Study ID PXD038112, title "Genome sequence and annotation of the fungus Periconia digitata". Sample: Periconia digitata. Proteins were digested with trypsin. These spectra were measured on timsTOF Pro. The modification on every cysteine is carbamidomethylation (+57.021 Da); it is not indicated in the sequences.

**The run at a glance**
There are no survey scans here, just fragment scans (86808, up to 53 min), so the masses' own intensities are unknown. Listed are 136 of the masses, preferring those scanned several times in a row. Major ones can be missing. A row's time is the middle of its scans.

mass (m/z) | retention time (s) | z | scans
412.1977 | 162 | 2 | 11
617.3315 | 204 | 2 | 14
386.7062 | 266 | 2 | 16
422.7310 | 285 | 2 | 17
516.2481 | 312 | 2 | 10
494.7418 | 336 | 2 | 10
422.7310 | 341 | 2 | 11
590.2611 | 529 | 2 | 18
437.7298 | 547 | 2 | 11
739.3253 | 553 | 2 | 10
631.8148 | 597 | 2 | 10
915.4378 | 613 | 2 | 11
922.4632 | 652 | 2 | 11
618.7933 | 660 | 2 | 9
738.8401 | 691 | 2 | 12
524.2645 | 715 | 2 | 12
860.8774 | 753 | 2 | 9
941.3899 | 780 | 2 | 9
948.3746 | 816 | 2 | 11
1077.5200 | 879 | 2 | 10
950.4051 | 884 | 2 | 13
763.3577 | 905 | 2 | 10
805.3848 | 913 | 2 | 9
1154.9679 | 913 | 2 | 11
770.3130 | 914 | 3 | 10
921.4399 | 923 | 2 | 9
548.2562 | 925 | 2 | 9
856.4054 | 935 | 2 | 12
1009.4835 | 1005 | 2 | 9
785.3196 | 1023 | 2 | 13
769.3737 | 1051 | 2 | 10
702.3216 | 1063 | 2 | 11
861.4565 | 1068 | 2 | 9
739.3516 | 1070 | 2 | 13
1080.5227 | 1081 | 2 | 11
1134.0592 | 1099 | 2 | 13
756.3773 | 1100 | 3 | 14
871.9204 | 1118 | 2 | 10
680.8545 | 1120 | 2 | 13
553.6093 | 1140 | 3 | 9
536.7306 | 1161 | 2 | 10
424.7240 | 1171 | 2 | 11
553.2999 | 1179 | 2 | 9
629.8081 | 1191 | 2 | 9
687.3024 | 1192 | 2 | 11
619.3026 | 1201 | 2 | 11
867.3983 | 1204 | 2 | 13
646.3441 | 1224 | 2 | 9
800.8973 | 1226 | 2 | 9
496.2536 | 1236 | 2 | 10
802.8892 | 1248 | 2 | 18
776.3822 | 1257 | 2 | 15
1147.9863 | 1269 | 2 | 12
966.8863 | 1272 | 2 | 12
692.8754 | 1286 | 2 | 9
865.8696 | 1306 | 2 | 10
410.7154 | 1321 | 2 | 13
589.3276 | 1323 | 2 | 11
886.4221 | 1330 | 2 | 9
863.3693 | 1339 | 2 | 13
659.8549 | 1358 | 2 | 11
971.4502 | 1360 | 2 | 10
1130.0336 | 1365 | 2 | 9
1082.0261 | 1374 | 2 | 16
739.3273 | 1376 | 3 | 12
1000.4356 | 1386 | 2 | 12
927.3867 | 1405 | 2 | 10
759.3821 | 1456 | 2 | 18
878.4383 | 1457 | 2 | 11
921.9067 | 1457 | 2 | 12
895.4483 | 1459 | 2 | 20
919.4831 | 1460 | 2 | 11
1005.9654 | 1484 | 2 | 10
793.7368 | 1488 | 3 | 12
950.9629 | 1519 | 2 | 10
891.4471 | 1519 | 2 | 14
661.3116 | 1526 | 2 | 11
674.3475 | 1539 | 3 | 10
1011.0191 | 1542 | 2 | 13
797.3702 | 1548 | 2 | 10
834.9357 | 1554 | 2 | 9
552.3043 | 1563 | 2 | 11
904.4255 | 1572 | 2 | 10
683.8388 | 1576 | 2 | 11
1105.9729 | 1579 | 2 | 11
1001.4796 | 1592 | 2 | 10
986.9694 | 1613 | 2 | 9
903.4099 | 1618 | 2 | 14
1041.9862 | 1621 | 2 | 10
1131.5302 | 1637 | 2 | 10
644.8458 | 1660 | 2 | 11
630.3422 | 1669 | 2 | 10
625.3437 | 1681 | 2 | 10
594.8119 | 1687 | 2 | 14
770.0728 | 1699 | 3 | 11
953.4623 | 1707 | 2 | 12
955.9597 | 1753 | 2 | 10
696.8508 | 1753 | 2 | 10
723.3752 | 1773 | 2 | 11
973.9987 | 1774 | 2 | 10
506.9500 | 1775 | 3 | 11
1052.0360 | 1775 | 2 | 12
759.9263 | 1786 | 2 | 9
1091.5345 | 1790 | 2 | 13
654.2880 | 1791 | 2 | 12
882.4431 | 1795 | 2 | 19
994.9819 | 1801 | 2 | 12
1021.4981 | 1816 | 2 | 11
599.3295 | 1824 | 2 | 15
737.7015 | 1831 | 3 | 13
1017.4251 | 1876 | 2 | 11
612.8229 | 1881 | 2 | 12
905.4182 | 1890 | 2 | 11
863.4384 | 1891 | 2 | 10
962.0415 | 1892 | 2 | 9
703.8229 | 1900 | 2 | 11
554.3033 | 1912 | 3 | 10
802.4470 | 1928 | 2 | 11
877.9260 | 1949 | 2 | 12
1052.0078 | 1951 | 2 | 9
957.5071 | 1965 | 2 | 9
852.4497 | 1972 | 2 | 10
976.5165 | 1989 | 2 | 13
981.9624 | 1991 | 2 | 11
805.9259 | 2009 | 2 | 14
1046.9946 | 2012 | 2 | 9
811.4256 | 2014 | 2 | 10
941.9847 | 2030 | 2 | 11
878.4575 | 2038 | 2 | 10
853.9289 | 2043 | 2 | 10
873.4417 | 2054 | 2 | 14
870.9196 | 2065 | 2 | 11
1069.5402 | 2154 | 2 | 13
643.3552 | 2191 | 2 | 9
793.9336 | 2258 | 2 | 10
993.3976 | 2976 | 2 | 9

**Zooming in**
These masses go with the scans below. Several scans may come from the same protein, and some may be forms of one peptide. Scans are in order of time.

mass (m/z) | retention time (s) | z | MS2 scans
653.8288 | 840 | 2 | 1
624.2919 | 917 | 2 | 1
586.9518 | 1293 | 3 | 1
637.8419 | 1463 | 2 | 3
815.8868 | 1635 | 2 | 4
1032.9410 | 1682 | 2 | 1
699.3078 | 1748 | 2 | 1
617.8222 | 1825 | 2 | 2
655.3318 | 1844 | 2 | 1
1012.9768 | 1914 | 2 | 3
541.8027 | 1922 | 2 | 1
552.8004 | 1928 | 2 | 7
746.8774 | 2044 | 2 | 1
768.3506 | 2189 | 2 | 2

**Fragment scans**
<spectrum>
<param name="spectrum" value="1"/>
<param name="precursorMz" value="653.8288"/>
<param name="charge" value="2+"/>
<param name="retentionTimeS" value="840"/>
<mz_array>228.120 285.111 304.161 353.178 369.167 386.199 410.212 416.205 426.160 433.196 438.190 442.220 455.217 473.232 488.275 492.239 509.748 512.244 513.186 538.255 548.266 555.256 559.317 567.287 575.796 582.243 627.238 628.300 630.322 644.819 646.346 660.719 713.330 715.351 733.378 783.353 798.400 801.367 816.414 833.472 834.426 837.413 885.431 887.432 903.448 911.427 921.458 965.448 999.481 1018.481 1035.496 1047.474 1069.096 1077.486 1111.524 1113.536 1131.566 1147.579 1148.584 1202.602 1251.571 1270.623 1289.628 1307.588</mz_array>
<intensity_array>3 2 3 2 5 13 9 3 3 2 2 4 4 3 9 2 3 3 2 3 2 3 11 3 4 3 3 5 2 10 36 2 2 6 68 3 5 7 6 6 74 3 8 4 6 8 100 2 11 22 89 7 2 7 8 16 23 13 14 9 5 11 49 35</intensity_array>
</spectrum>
Rank 1: SALNSTSSAALER
Estimated probability: 99%
Peak annotations: y2 = 304.16; b4 = 386.20; b5-H2O = 455.22; b5 = 473.23; y4 = 488.28; y5 = 559.32; precursor-H2O++ = 644.82; y6 = 646.35; y7 = 733.38; b9-H2O = 801.37; y8-H2O = 816.41; y8 = 834.43; y9-H2O = 903.45; y9 = 921.46; y10-NH3 = 1018.48; y10 = 1035.50; y11-NH3 = 1131.57; y11 = 1148.58; y12-NH3 = 1202.60

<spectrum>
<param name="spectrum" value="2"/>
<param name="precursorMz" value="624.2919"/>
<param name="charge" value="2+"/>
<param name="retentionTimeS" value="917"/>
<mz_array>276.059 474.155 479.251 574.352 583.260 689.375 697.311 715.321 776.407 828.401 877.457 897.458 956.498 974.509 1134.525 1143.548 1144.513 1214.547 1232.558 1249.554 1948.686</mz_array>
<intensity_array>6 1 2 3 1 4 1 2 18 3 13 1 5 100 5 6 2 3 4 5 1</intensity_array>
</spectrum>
Rank 1: not identified

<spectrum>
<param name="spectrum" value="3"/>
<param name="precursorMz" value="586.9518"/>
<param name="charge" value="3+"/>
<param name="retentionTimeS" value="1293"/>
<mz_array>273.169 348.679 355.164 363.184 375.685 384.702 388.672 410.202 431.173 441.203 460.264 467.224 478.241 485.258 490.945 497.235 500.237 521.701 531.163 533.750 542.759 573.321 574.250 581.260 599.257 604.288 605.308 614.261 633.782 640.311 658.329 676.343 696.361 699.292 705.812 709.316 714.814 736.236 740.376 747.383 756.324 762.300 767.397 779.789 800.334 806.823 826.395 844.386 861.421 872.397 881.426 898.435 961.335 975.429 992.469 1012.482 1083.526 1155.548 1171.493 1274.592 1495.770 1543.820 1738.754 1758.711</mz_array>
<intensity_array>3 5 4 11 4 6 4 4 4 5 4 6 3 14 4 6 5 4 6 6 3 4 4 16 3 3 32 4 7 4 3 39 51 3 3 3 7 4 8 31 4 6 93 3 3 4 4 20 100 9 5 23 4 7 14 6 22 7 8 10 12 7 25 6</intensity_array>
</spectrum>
Rank 1: KQDLPNAMNAAEITDK
Estimated probability: 99%
Peak annotations: b6++ = 348.68; y3 = 363.18; b7-NH3++ = 375.69; b8-NH3++ = 441.20; b10-NH3++ = 533.75; int PNAMNA = 599.26; y5 = 605.31; b12-NH3++ = 633.78; y6-H2O = 658.33; y6 = 676.34; b6 = 696.36; y7 = 747.38; b7 = 767.40; y8-NH3 = 844.39; y8 = 861.42; b8 = 898.44; y9-NH3 = 975.43; y9 = 992.47; b9 = 1012.48; b10 = 1083.53; y12 = 1274.59

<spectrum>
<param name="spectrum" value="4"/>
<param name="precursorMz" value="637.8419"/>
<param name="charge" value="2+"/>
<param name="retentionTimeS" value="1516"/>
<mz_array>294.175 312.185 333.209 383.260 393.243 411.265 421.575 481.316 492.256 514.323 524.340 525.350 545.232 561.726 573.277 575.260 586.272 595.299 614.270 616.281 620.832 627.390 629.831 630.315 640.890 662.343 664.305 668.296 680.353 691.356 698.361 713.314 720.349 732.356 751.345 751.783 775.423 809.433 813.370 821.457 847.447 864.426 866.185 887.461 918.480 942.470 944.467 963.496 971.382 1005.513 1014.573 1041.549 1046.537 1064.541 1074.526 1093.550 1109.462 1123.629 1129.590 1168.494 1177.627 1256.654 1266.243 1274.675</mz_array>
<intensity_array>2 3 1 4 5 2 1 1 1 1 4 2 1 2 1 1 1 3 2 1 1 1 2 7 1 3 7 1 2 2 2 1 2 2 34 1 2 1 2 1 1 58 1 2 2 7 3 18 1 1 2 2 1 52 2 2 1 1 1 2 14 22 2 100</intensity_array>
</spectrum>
Rank 1: PLTVLSDTDVSK
Estimated probability: 99%
Peak annotations: b3-H2O = 294.18; b3 = 312.19; y3 = 333.21; a4 = 383.26; b4-H2O = 393.24; b4 = 411.27; b5 = 524.34; y6 = 664.31; y7 = 751.35; b8-H2O = 809.43; y8 = 864.43; b9 = 942.47; y9 = 963.50; b10 = 1041.55; y10-H2O = 1046.54; y10 = 1064.54; y11 = 1177.63; precursor = 1274.68

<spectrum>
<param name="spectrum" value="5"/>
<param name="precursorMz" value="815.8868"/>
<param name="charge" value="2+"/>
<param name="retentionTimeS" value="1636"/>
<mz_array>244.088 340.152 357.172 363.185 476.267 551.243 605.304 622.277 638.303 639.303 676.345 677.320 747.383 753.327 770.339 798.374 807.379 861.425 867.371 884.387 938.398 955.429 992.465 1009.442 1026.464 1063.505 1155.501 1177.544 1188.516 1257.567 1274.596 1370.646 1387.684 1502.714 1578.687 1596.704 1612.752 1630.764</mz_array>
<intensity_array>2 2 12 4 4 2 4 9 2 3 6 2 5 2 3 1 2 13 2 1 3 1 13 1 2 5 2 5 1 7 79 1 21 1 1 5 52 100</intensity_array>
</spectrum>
Against scan 3, this peptide measures about 128.07 Da lighter. Recurring here: that scan's y3, y5, y6, y7, y8, y9 and y12. Moved by the same mass: that scan's b9 to 884.39 (b8 here).
Rank 1: QDLPNAMNAAEITDK
Estimated probability: 99%
Peak annotations: b2 = 244.09; b3-NH3 = 340.15; b3 = 357.17; y3 = 363.19; y4 = 476.27; b5-NH3 = 551.24; y5 = 605.30; b6-NH3 = 622.28; b6 = 639.30; y6 = 676.35; y7 = 747.38; b7-NH3 = 753.33; b7 = 770.34; precursor-NH3++ = 807.38; y8 = 861.43; b8-NH3 = 867.37; b8 = 884.39; b9-NH3 = 938.40; b9 = 955.43; y9 = 992.47; b10-NH3 = 1009.44; b10 = 1026.46; y10 = 1063.51; b11 = 1155.50; y11 = 1177.54; y12-NH3 = 1257.57; y12 = 1274.60; y13-NH3 = 1370.65; y13 = 1387.68; y14 = 1502.71; precursor = 1630.76

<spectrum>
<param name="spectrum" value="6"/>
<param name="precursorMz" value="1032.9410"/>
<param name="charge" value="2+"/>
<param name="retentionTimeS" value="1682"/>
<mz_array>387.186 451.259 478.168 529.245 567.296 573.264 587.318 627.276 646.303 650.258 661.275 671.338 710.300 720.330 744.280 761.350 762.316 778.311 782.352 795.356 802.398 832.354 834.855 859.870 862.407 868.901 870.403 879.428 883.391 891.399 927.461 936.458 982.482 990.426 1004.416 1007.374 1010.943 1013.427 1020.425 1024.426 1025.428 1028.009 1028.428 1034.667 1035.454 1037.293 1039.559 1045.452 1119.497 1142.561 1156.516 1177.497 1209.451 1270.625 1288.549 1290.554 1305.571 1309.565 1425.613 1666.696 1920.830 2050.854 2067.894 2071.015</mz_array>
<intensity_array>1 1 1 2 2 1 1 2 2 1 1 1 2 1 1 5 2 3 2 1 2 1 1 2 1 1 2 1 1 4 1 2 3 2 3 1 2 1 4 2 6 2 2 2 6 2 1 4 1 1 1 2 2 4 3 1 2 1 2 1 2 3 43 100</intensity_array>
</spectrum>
Rank 1: QSMEGLDAGGVELGECEQR
Estimated probability: 90%
Peak annotations: y13++ = 710.30; b7-NH3 = 744.28; y6 = 778.31; y15++ = 795.36; b8 = 832.35; y16++ = 859.87; y7 = 891.40; y8 = 1020.43; precursor-NH3++ = 1024.43; b11-NH3 = 1028.43; b11 = 1045.45; y9 = 1119.50; b12-H2O = 1156.52

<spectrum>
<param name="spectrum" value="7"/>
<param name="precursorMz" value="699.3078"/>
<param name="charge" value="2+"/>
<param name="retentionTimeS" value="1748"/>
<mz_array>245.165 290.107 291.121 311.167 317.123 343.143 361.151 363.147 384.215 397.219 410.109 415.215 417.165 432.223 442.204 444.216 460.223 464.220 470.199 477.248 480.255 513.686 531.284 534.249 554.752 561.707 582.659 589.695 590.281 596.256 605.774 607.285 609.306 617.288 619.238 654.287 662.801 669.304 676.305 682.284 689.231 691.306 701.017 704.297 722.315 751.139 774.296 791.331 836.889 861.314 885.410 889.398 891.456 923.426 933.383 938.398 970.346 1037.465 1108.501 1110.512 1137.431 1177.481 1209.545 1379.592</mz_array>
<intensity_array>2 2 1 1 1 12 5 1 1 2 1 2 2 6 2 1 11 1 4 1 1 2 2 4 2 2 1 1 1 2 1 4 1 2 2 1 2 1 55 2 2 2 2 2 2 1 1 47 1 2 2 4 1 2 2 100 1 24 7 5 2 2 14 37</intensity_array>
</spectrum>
Rank 1: GMTAVFDPDTGMR
Estimated probability: 99%
Peak annotations: b4-H2O = 343.14; b4 = 361.15; a5 = 432.22; b5-H2O = 442.20; b5 = 460.22; y4 = 464.22; y10++ = 554.75; b6 = 607.29; y6 = 676.31; b7-H2O = 704.30; b7 = 722.32; y7-NH3 = 774.30; y7 = 791.33; y8 = 938.40; y9 = 1037.47; y10 = 1108.50; y11 = 1209.55

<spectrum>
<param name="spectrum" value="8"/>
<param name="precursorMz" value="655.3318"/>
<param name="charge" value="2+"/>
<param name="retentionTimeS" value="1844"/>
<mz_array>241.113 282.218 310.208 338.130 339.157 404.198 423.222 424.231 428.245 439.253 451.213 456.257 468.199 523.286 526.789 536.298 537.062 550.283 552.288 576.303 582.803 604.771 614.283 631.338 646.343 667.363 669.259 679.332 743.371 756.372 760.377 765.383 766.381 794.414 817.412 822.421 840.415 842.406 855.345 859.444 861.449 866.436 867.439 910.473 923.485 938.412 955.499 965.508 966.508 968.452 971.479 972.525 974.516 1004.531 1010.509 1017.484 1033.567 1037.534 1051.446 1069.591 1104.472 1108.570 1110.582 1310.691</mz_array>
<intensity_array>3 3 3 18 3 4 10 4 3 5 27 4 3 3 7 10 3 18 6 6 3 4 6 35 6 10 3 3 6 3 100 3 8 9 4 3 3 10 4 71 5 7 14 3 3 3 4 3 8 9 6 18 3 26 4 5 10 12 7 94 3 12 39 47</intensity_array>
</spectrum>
Rank 1: none found

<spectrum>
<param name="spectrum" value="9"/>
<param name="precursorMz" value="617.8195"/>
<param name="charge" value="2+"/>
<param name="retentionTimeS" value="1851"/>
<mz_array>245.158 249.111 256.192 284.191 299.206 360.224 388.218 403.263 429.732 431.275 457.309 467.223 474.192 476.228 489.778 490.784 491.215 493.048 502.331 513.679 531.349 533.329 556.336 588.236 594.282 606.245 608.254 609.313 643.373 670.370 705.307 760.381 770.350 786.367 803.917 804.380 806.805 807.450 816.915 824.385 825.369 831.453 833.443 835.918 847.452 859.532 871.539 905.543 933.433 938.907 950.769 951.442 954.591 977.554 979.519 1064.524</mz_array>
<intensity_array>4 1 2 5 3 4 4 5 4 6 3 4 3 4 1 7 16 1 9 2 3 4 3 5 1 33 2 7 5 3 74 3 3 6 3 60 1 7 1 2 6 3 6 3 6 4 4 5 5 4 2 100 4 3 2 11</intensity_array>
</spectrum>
Rank 1: GIIFVVDSNDR
Estimated probability: 99%
Peak annotations: b3 = 284.19; int IFV = 360.22; y8-H2O++ = 467.22; y4-NH3 = 474.19; y8++ = 476.23; y4 = 491.22; y5-H2O = 588.24; y5 = 606.25; precursor-NH3++ = 609.31; y6 = 705.31; y7-H2O = 786.37; y7 = 804.38; b8 = 831.45; y8-H2O = 933.43; y8 = 951.44; y9 = 1064.52

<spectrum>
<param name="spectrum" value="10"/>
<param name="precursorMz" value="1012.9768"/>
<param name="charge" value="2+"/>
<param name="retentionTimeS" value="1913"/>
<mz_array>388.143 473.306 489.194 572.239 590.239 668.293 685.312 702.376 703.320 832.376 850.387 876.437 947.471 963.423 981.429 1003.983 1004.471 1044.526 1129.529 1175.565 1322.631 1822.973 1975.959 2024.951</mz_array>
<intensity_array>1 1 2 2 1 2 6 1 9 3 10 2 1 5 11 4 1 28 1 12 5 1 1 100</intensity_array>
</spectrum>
Rank 1: SDGQTTLFMPASSNDGLGVK
Estimated probability: 99%
Peak annotations: b4 = 388.14; y5 = 473.31; b5 = 489.19; b6 = 590.24; b7-H2O = 685.31; y7 = 702.38; b7 = 703.32; b8-H2O = 832.38; b8 = 850.39; y9 = 876.44; y10 = 947.47; b9-H2O = 963.42; b9 = 981.43; precursor-H2O++ = 1003.98; precursor-NH3++ = 1004.47; y11 = 1044.53; y12 = 1175.57; y13 = 1322.63; precursor = 2024.95

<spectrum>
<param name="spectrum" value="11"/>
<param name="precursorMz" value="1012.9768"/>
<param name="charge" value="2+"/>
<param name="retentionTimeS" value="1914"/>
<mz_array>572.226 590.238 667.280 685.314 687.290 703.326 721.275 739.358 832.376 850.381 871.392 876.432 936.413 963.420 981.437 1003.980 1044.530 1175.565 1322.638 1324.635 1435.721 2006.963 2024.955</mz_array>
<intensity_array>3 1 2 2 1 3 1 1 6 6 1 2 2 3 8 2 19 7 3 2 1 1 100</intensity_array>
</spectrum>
Same precursor as scan 10 and at about the same time. Shared peaks include that scan's b6, b7, b8, b9, y9, y11, y12 and y13.
Rank 1: SDGQTTLFMPASSNDGLGVK
Estimated probability: 90%
Peak annotations: b6-H2O = 572.23; b6 = 590.24; b7-H2O = 685.31; b7 = 703.33; b8-H2O = 832.38; b8 = 850.38; y9 = 876.43; b9-H2O = 963.42; b9 = 981.44; precursor-H2O++ = 1003.98; y11 = 1044.53; y12 = 1175.57; y13 = 1322.64; y14 = 1435.72; precursor = 2024.96

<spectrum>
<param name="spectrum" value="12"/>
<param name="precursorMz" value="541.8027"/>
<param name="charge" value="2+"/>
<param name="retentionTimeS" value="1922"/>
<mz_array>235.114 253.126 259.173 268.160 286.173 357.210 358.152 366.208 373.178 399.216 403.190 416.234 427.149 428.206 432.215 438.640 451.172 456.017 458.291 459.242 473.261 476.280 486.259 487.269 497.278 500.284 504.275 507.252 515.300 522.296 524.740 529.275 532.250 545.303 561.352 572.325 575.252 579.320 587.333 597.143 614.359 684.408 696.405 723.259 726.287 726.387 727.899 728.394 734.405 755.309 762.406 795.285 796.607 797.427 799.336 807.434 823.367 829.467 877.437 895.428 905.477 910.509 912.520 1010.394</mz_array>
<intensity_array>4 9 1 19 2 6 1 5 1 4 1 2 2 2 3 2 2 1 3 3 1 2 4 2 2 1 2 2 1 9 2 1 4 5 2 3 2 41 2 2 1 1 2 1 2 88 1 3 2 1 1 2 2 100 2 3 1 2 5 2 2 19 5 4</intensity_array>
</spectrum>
Rank 1: unknown

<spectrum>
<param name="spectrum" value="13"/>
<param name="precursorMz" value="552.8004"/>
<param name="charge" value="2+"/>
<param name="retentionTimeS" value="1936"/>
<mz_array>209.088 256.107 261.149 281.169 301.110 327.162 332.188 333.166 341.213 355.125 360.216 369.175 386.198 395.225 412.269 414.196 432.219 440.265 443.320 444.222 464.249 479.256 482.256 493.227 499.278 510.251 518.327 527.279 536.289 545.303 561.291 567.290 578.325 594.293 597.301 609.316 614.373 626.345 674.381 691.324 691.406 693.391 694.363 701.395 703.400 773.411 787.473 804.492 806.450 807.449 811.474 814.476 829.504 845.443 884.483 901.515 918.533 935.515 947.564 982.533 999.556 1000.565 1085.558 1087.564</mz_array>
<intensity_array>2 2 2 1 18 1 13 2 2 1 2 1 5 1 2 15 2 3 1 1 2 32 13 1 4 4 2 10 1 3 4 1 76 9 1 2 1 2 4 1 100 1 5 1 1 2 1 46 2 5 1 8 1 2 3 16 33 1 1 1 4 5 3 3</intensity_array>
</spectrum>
Rank 1: DANLLVFANK
Estimated probability: 99%
Peak annotations: y2 = 261.15; b3 = 301.11; y3 = 332.19; int NLL = 341.21; a4 = 386.20; b4 = 414.20; int VFAN = 432.22; y4 = 479.26; b5-NH3 = 510.25; b5 = 527.28; y5-NH3 = 561.29; y5 = 578.33; b6-NH3 = 609.32; b6 = 626.35; y6-NH3 = 674.38; y6 = 691.41; b7 = 773.41; y7-NH3 = 787.47; y7 = 804.49; y8-NH3 = 901.52; y8 = 918.53

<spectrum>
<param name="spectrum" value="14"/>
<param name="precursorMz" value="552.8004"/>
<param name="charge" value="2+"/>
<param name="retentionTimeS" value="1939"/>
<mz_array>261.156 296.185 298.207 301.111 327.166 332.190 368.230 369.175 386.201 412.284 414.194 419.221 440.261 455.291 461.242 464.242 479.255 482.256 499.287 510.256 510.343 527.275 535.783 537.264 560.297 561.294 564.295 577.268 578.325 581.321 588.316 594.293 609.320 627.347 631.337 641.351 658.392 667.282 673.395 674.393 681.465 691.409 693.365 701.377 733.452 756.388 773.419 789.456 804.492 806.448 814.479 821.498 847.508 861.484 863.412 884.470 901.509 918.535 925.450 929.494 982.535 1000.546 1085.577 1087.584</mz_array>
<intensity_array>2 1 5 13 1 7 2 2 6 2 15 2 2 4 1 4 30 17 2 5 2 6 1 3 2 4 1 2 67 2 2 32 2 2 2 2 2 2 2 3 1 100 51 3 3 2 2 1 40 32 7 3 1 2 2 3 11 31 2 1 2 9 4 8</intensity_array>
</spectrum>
Same precursor as scan 13 and at about the same time. Recurring here: that scan's b7, y2, y3, y4, y5, y6, y7 and y8.
Rank 1: DANLLVFANK
Estimated probability: 99%
Peak annotations: y2 = 261.16; b3 = 301.11; y3 = 332.19; a4 = 386.20; b4 = 414.19; y4 = 479.26; a5 = 499.29; b5-NH3 = 510.26; b5 = 527.28; y5-NH3 = 561.29; y5 = 578.33; b6-NH3 = 609.32; y6 = 691.41; b7-NH3 = 756.39; b7 = 773.42; y7 = 804.49; y8-NH3 = 901.51; y8 = 918.54

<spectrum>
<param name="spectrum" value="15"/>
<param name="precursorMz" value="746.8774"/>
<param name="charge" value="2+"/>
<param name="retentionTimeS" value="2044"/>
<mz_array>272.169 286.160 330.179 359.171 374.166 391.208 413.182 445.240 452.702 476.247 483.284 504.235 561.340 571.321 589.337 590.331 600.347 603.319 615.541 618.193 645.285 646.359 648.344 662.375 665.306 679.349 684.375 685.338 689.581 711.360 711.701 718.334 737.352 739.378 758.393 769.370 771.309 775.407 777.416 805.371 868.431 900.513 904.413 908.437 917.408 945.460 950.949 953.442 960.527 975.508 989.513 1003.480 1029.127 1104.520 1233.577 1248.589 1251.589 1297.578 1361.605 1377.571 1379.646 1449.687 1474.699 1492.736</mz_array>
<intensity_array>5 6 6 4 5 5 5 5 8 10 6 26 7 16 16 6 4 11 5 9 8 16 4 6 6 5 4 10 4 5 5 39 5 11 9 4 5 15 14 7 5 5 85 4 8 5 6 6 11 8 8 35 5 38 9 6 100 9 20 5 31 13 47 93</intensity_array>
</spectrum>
Rank 1: IQFTVWDVGGQDK
Estimated probability: 99%
Peak annotations: int QFTV = 476.25; y5 = 504.24; a5 = 561.34; b5-H2O = 571.32; b5 = 589.34; y6 = 603.32; y7 = 718.33; b6-NH3 = 758.39; b6 = 775.41; y8 = 904.41; b8 = 989.51; y9 = 1003.48; y10 = 1104.52; y11-H2O = 1233.58; y11 = 1251.59; y12 = 1379.65; precursor = 1492.74

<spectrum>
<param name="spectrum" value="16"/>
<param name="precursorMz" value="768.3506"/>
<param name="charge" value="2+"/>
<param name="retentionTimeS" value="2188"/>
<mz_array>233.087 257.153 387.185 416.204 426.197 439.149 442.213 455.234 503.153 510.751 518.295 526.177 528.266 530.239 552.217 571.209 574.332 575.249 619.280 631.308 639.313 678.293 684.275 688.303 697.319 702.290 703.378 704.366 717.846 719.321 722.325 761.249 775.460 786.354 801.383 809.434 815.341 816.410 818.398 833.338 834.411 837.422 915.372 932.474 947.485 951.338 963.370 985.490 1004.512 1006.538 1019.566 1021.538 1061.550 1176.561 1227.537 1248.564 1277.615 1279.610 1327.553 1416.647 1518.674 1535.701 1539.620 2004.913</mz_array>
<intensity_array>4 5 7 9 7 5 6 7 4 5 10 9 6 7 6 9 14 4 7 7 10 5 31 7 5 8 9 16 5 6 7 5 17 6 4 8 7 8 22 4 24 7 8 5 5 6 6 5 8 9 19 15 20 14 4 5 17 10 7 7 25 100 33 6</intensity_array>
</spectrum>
Rank 1: EETDGGLMEWLQK
Estimated probability: 99%
Peak annotations: b6-H2O = 571.21; y4 = 574.33; y11++ = 639.31; b7-H2O = 684.28; b7 = 702.29; y5 = 703.38; y6-H2O = 816.41; b8 = 833.34; y6 = 834.41; y7 = 947.49; y8 = 1004.51; y9 = 1061.55; y10 = 1176.56; y11 = 1277.62; precursor = 1535.70

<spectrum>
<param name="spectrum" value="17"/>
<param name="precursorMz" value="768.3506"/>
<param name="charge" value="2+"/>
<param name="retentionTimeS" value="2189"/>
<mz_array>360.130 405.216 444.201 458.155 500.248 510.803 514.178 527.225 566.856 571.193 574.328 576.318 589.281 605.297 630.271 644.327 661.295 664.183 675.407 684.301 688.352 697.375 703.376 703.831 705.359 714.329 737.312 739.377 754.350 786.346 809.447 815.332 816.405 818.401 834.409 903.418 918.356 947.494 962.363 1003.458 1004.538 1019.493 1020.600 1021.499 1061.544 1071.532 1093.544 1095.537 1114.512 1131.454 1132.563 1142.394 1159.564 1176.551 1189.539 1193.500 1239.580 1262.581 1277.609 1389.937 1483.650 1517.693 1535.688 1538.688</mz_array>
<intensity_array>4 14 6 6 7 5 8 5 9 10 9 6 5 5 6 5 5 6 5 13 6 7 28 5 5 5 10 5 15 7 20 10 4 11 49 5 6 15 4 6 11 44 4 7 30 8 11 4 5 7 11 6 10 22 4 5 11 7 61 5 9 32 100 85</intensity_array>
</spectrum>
The same precursor as scan 16 and at about the same time. Shared peaks include that scan's y4, y5, y6, y7, y9, y10 and y11.
Rank 1: EETDGGLMEWLQK
Estimated probability: 99%
Peak annotations: b3 = 360.13; b5-H2O = 514.18; b6-H2O = 571.19; y4 = 574.33; y5 = 703.38; y12++ = 703.83; b8-H2O = 815.33; y6-H2O = 816.41; y6 = 834.41; y7 = 947.49; b9 = 962.36; y8 = 1004.54; y9 = 1061.54; y10-NH3 = 1159.56; y10 = 1176.55; y11 = 1277.61; precursor = 1535.69

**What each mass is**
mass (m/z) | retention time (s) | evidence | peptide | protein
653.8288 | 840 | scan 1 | SALNSTSSAALER | Large ribosomal subunit protein uL3m (A0A9W4UNV3)
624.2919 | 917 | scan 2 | unknown | -
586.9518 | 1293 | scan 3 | KQDLPNAMNAAEITDK | ADP-ribosylation factor (A0A9W4U342)
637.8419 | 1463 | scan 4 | PLTVLSDTDVSK | NAD(P)-binding protein (A0A9W4U997)
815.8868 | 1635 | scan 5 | QDLPNAMNAAEITDK | ADP-ribosylation factor (A0A9W4U342)
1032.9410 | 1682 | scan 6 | QSMEGLDAGGVELGECEQR | NAD(P)-binding protein (A0A9W4U997)
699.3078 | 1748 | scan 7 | GMTAVFDPDTGMR | Large ribosomal subunit protein uL3m (A0A9W4UNV3)
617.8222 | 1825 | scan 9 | GIIFVVDSNDR | ADP-ribosylation factor (A0A9W4U342)
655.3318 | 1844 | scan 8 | unknown | -
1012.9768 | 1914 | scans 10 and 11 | SDGQTTLFMPASSNDGLGVK | NAD(P)-binding protein (A0A9W4U997)
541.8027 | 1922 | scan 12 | unknown | -
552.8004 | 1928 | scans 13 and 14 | DANLLVFANK | ADP-ribosylation factor (A0A9W4U342)
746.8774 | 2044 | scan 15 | IQFTVWDVGGQDK | ADP-ribosylation factor (A0A9W4U342)
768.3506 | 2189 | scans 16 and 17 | EETDGGLMEWLQK | NAD(P)-binding protein (A0A9W4U997)

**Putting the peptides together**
- Scans 1 and 7: 2 peptides of Large ribosomal subunit protein uL3m (PDIGIT_LOCUS11863, A0A9W4UNV3). These scans cover residues 74-86 and 103-115 of its 344 residues.
- Scans 3, 5, 9, 13, 14 and 15: 5 peptides of ADP-ribosylation factor (PDIGIT_LOCUS1157, A0A9W4U342). These scans cover residues 61-73, 87-97 and 118-142 of its 183 residues.
- Scans 4, 6, 10, 11, 16 and 17: 4 peptides of NAD(P)-binding protein (PDIGIT_LOCUS3759, A0A9W4U997). These scans cover residues 2-13, 62-81, 387-405 and 413-425 of its 462 residues.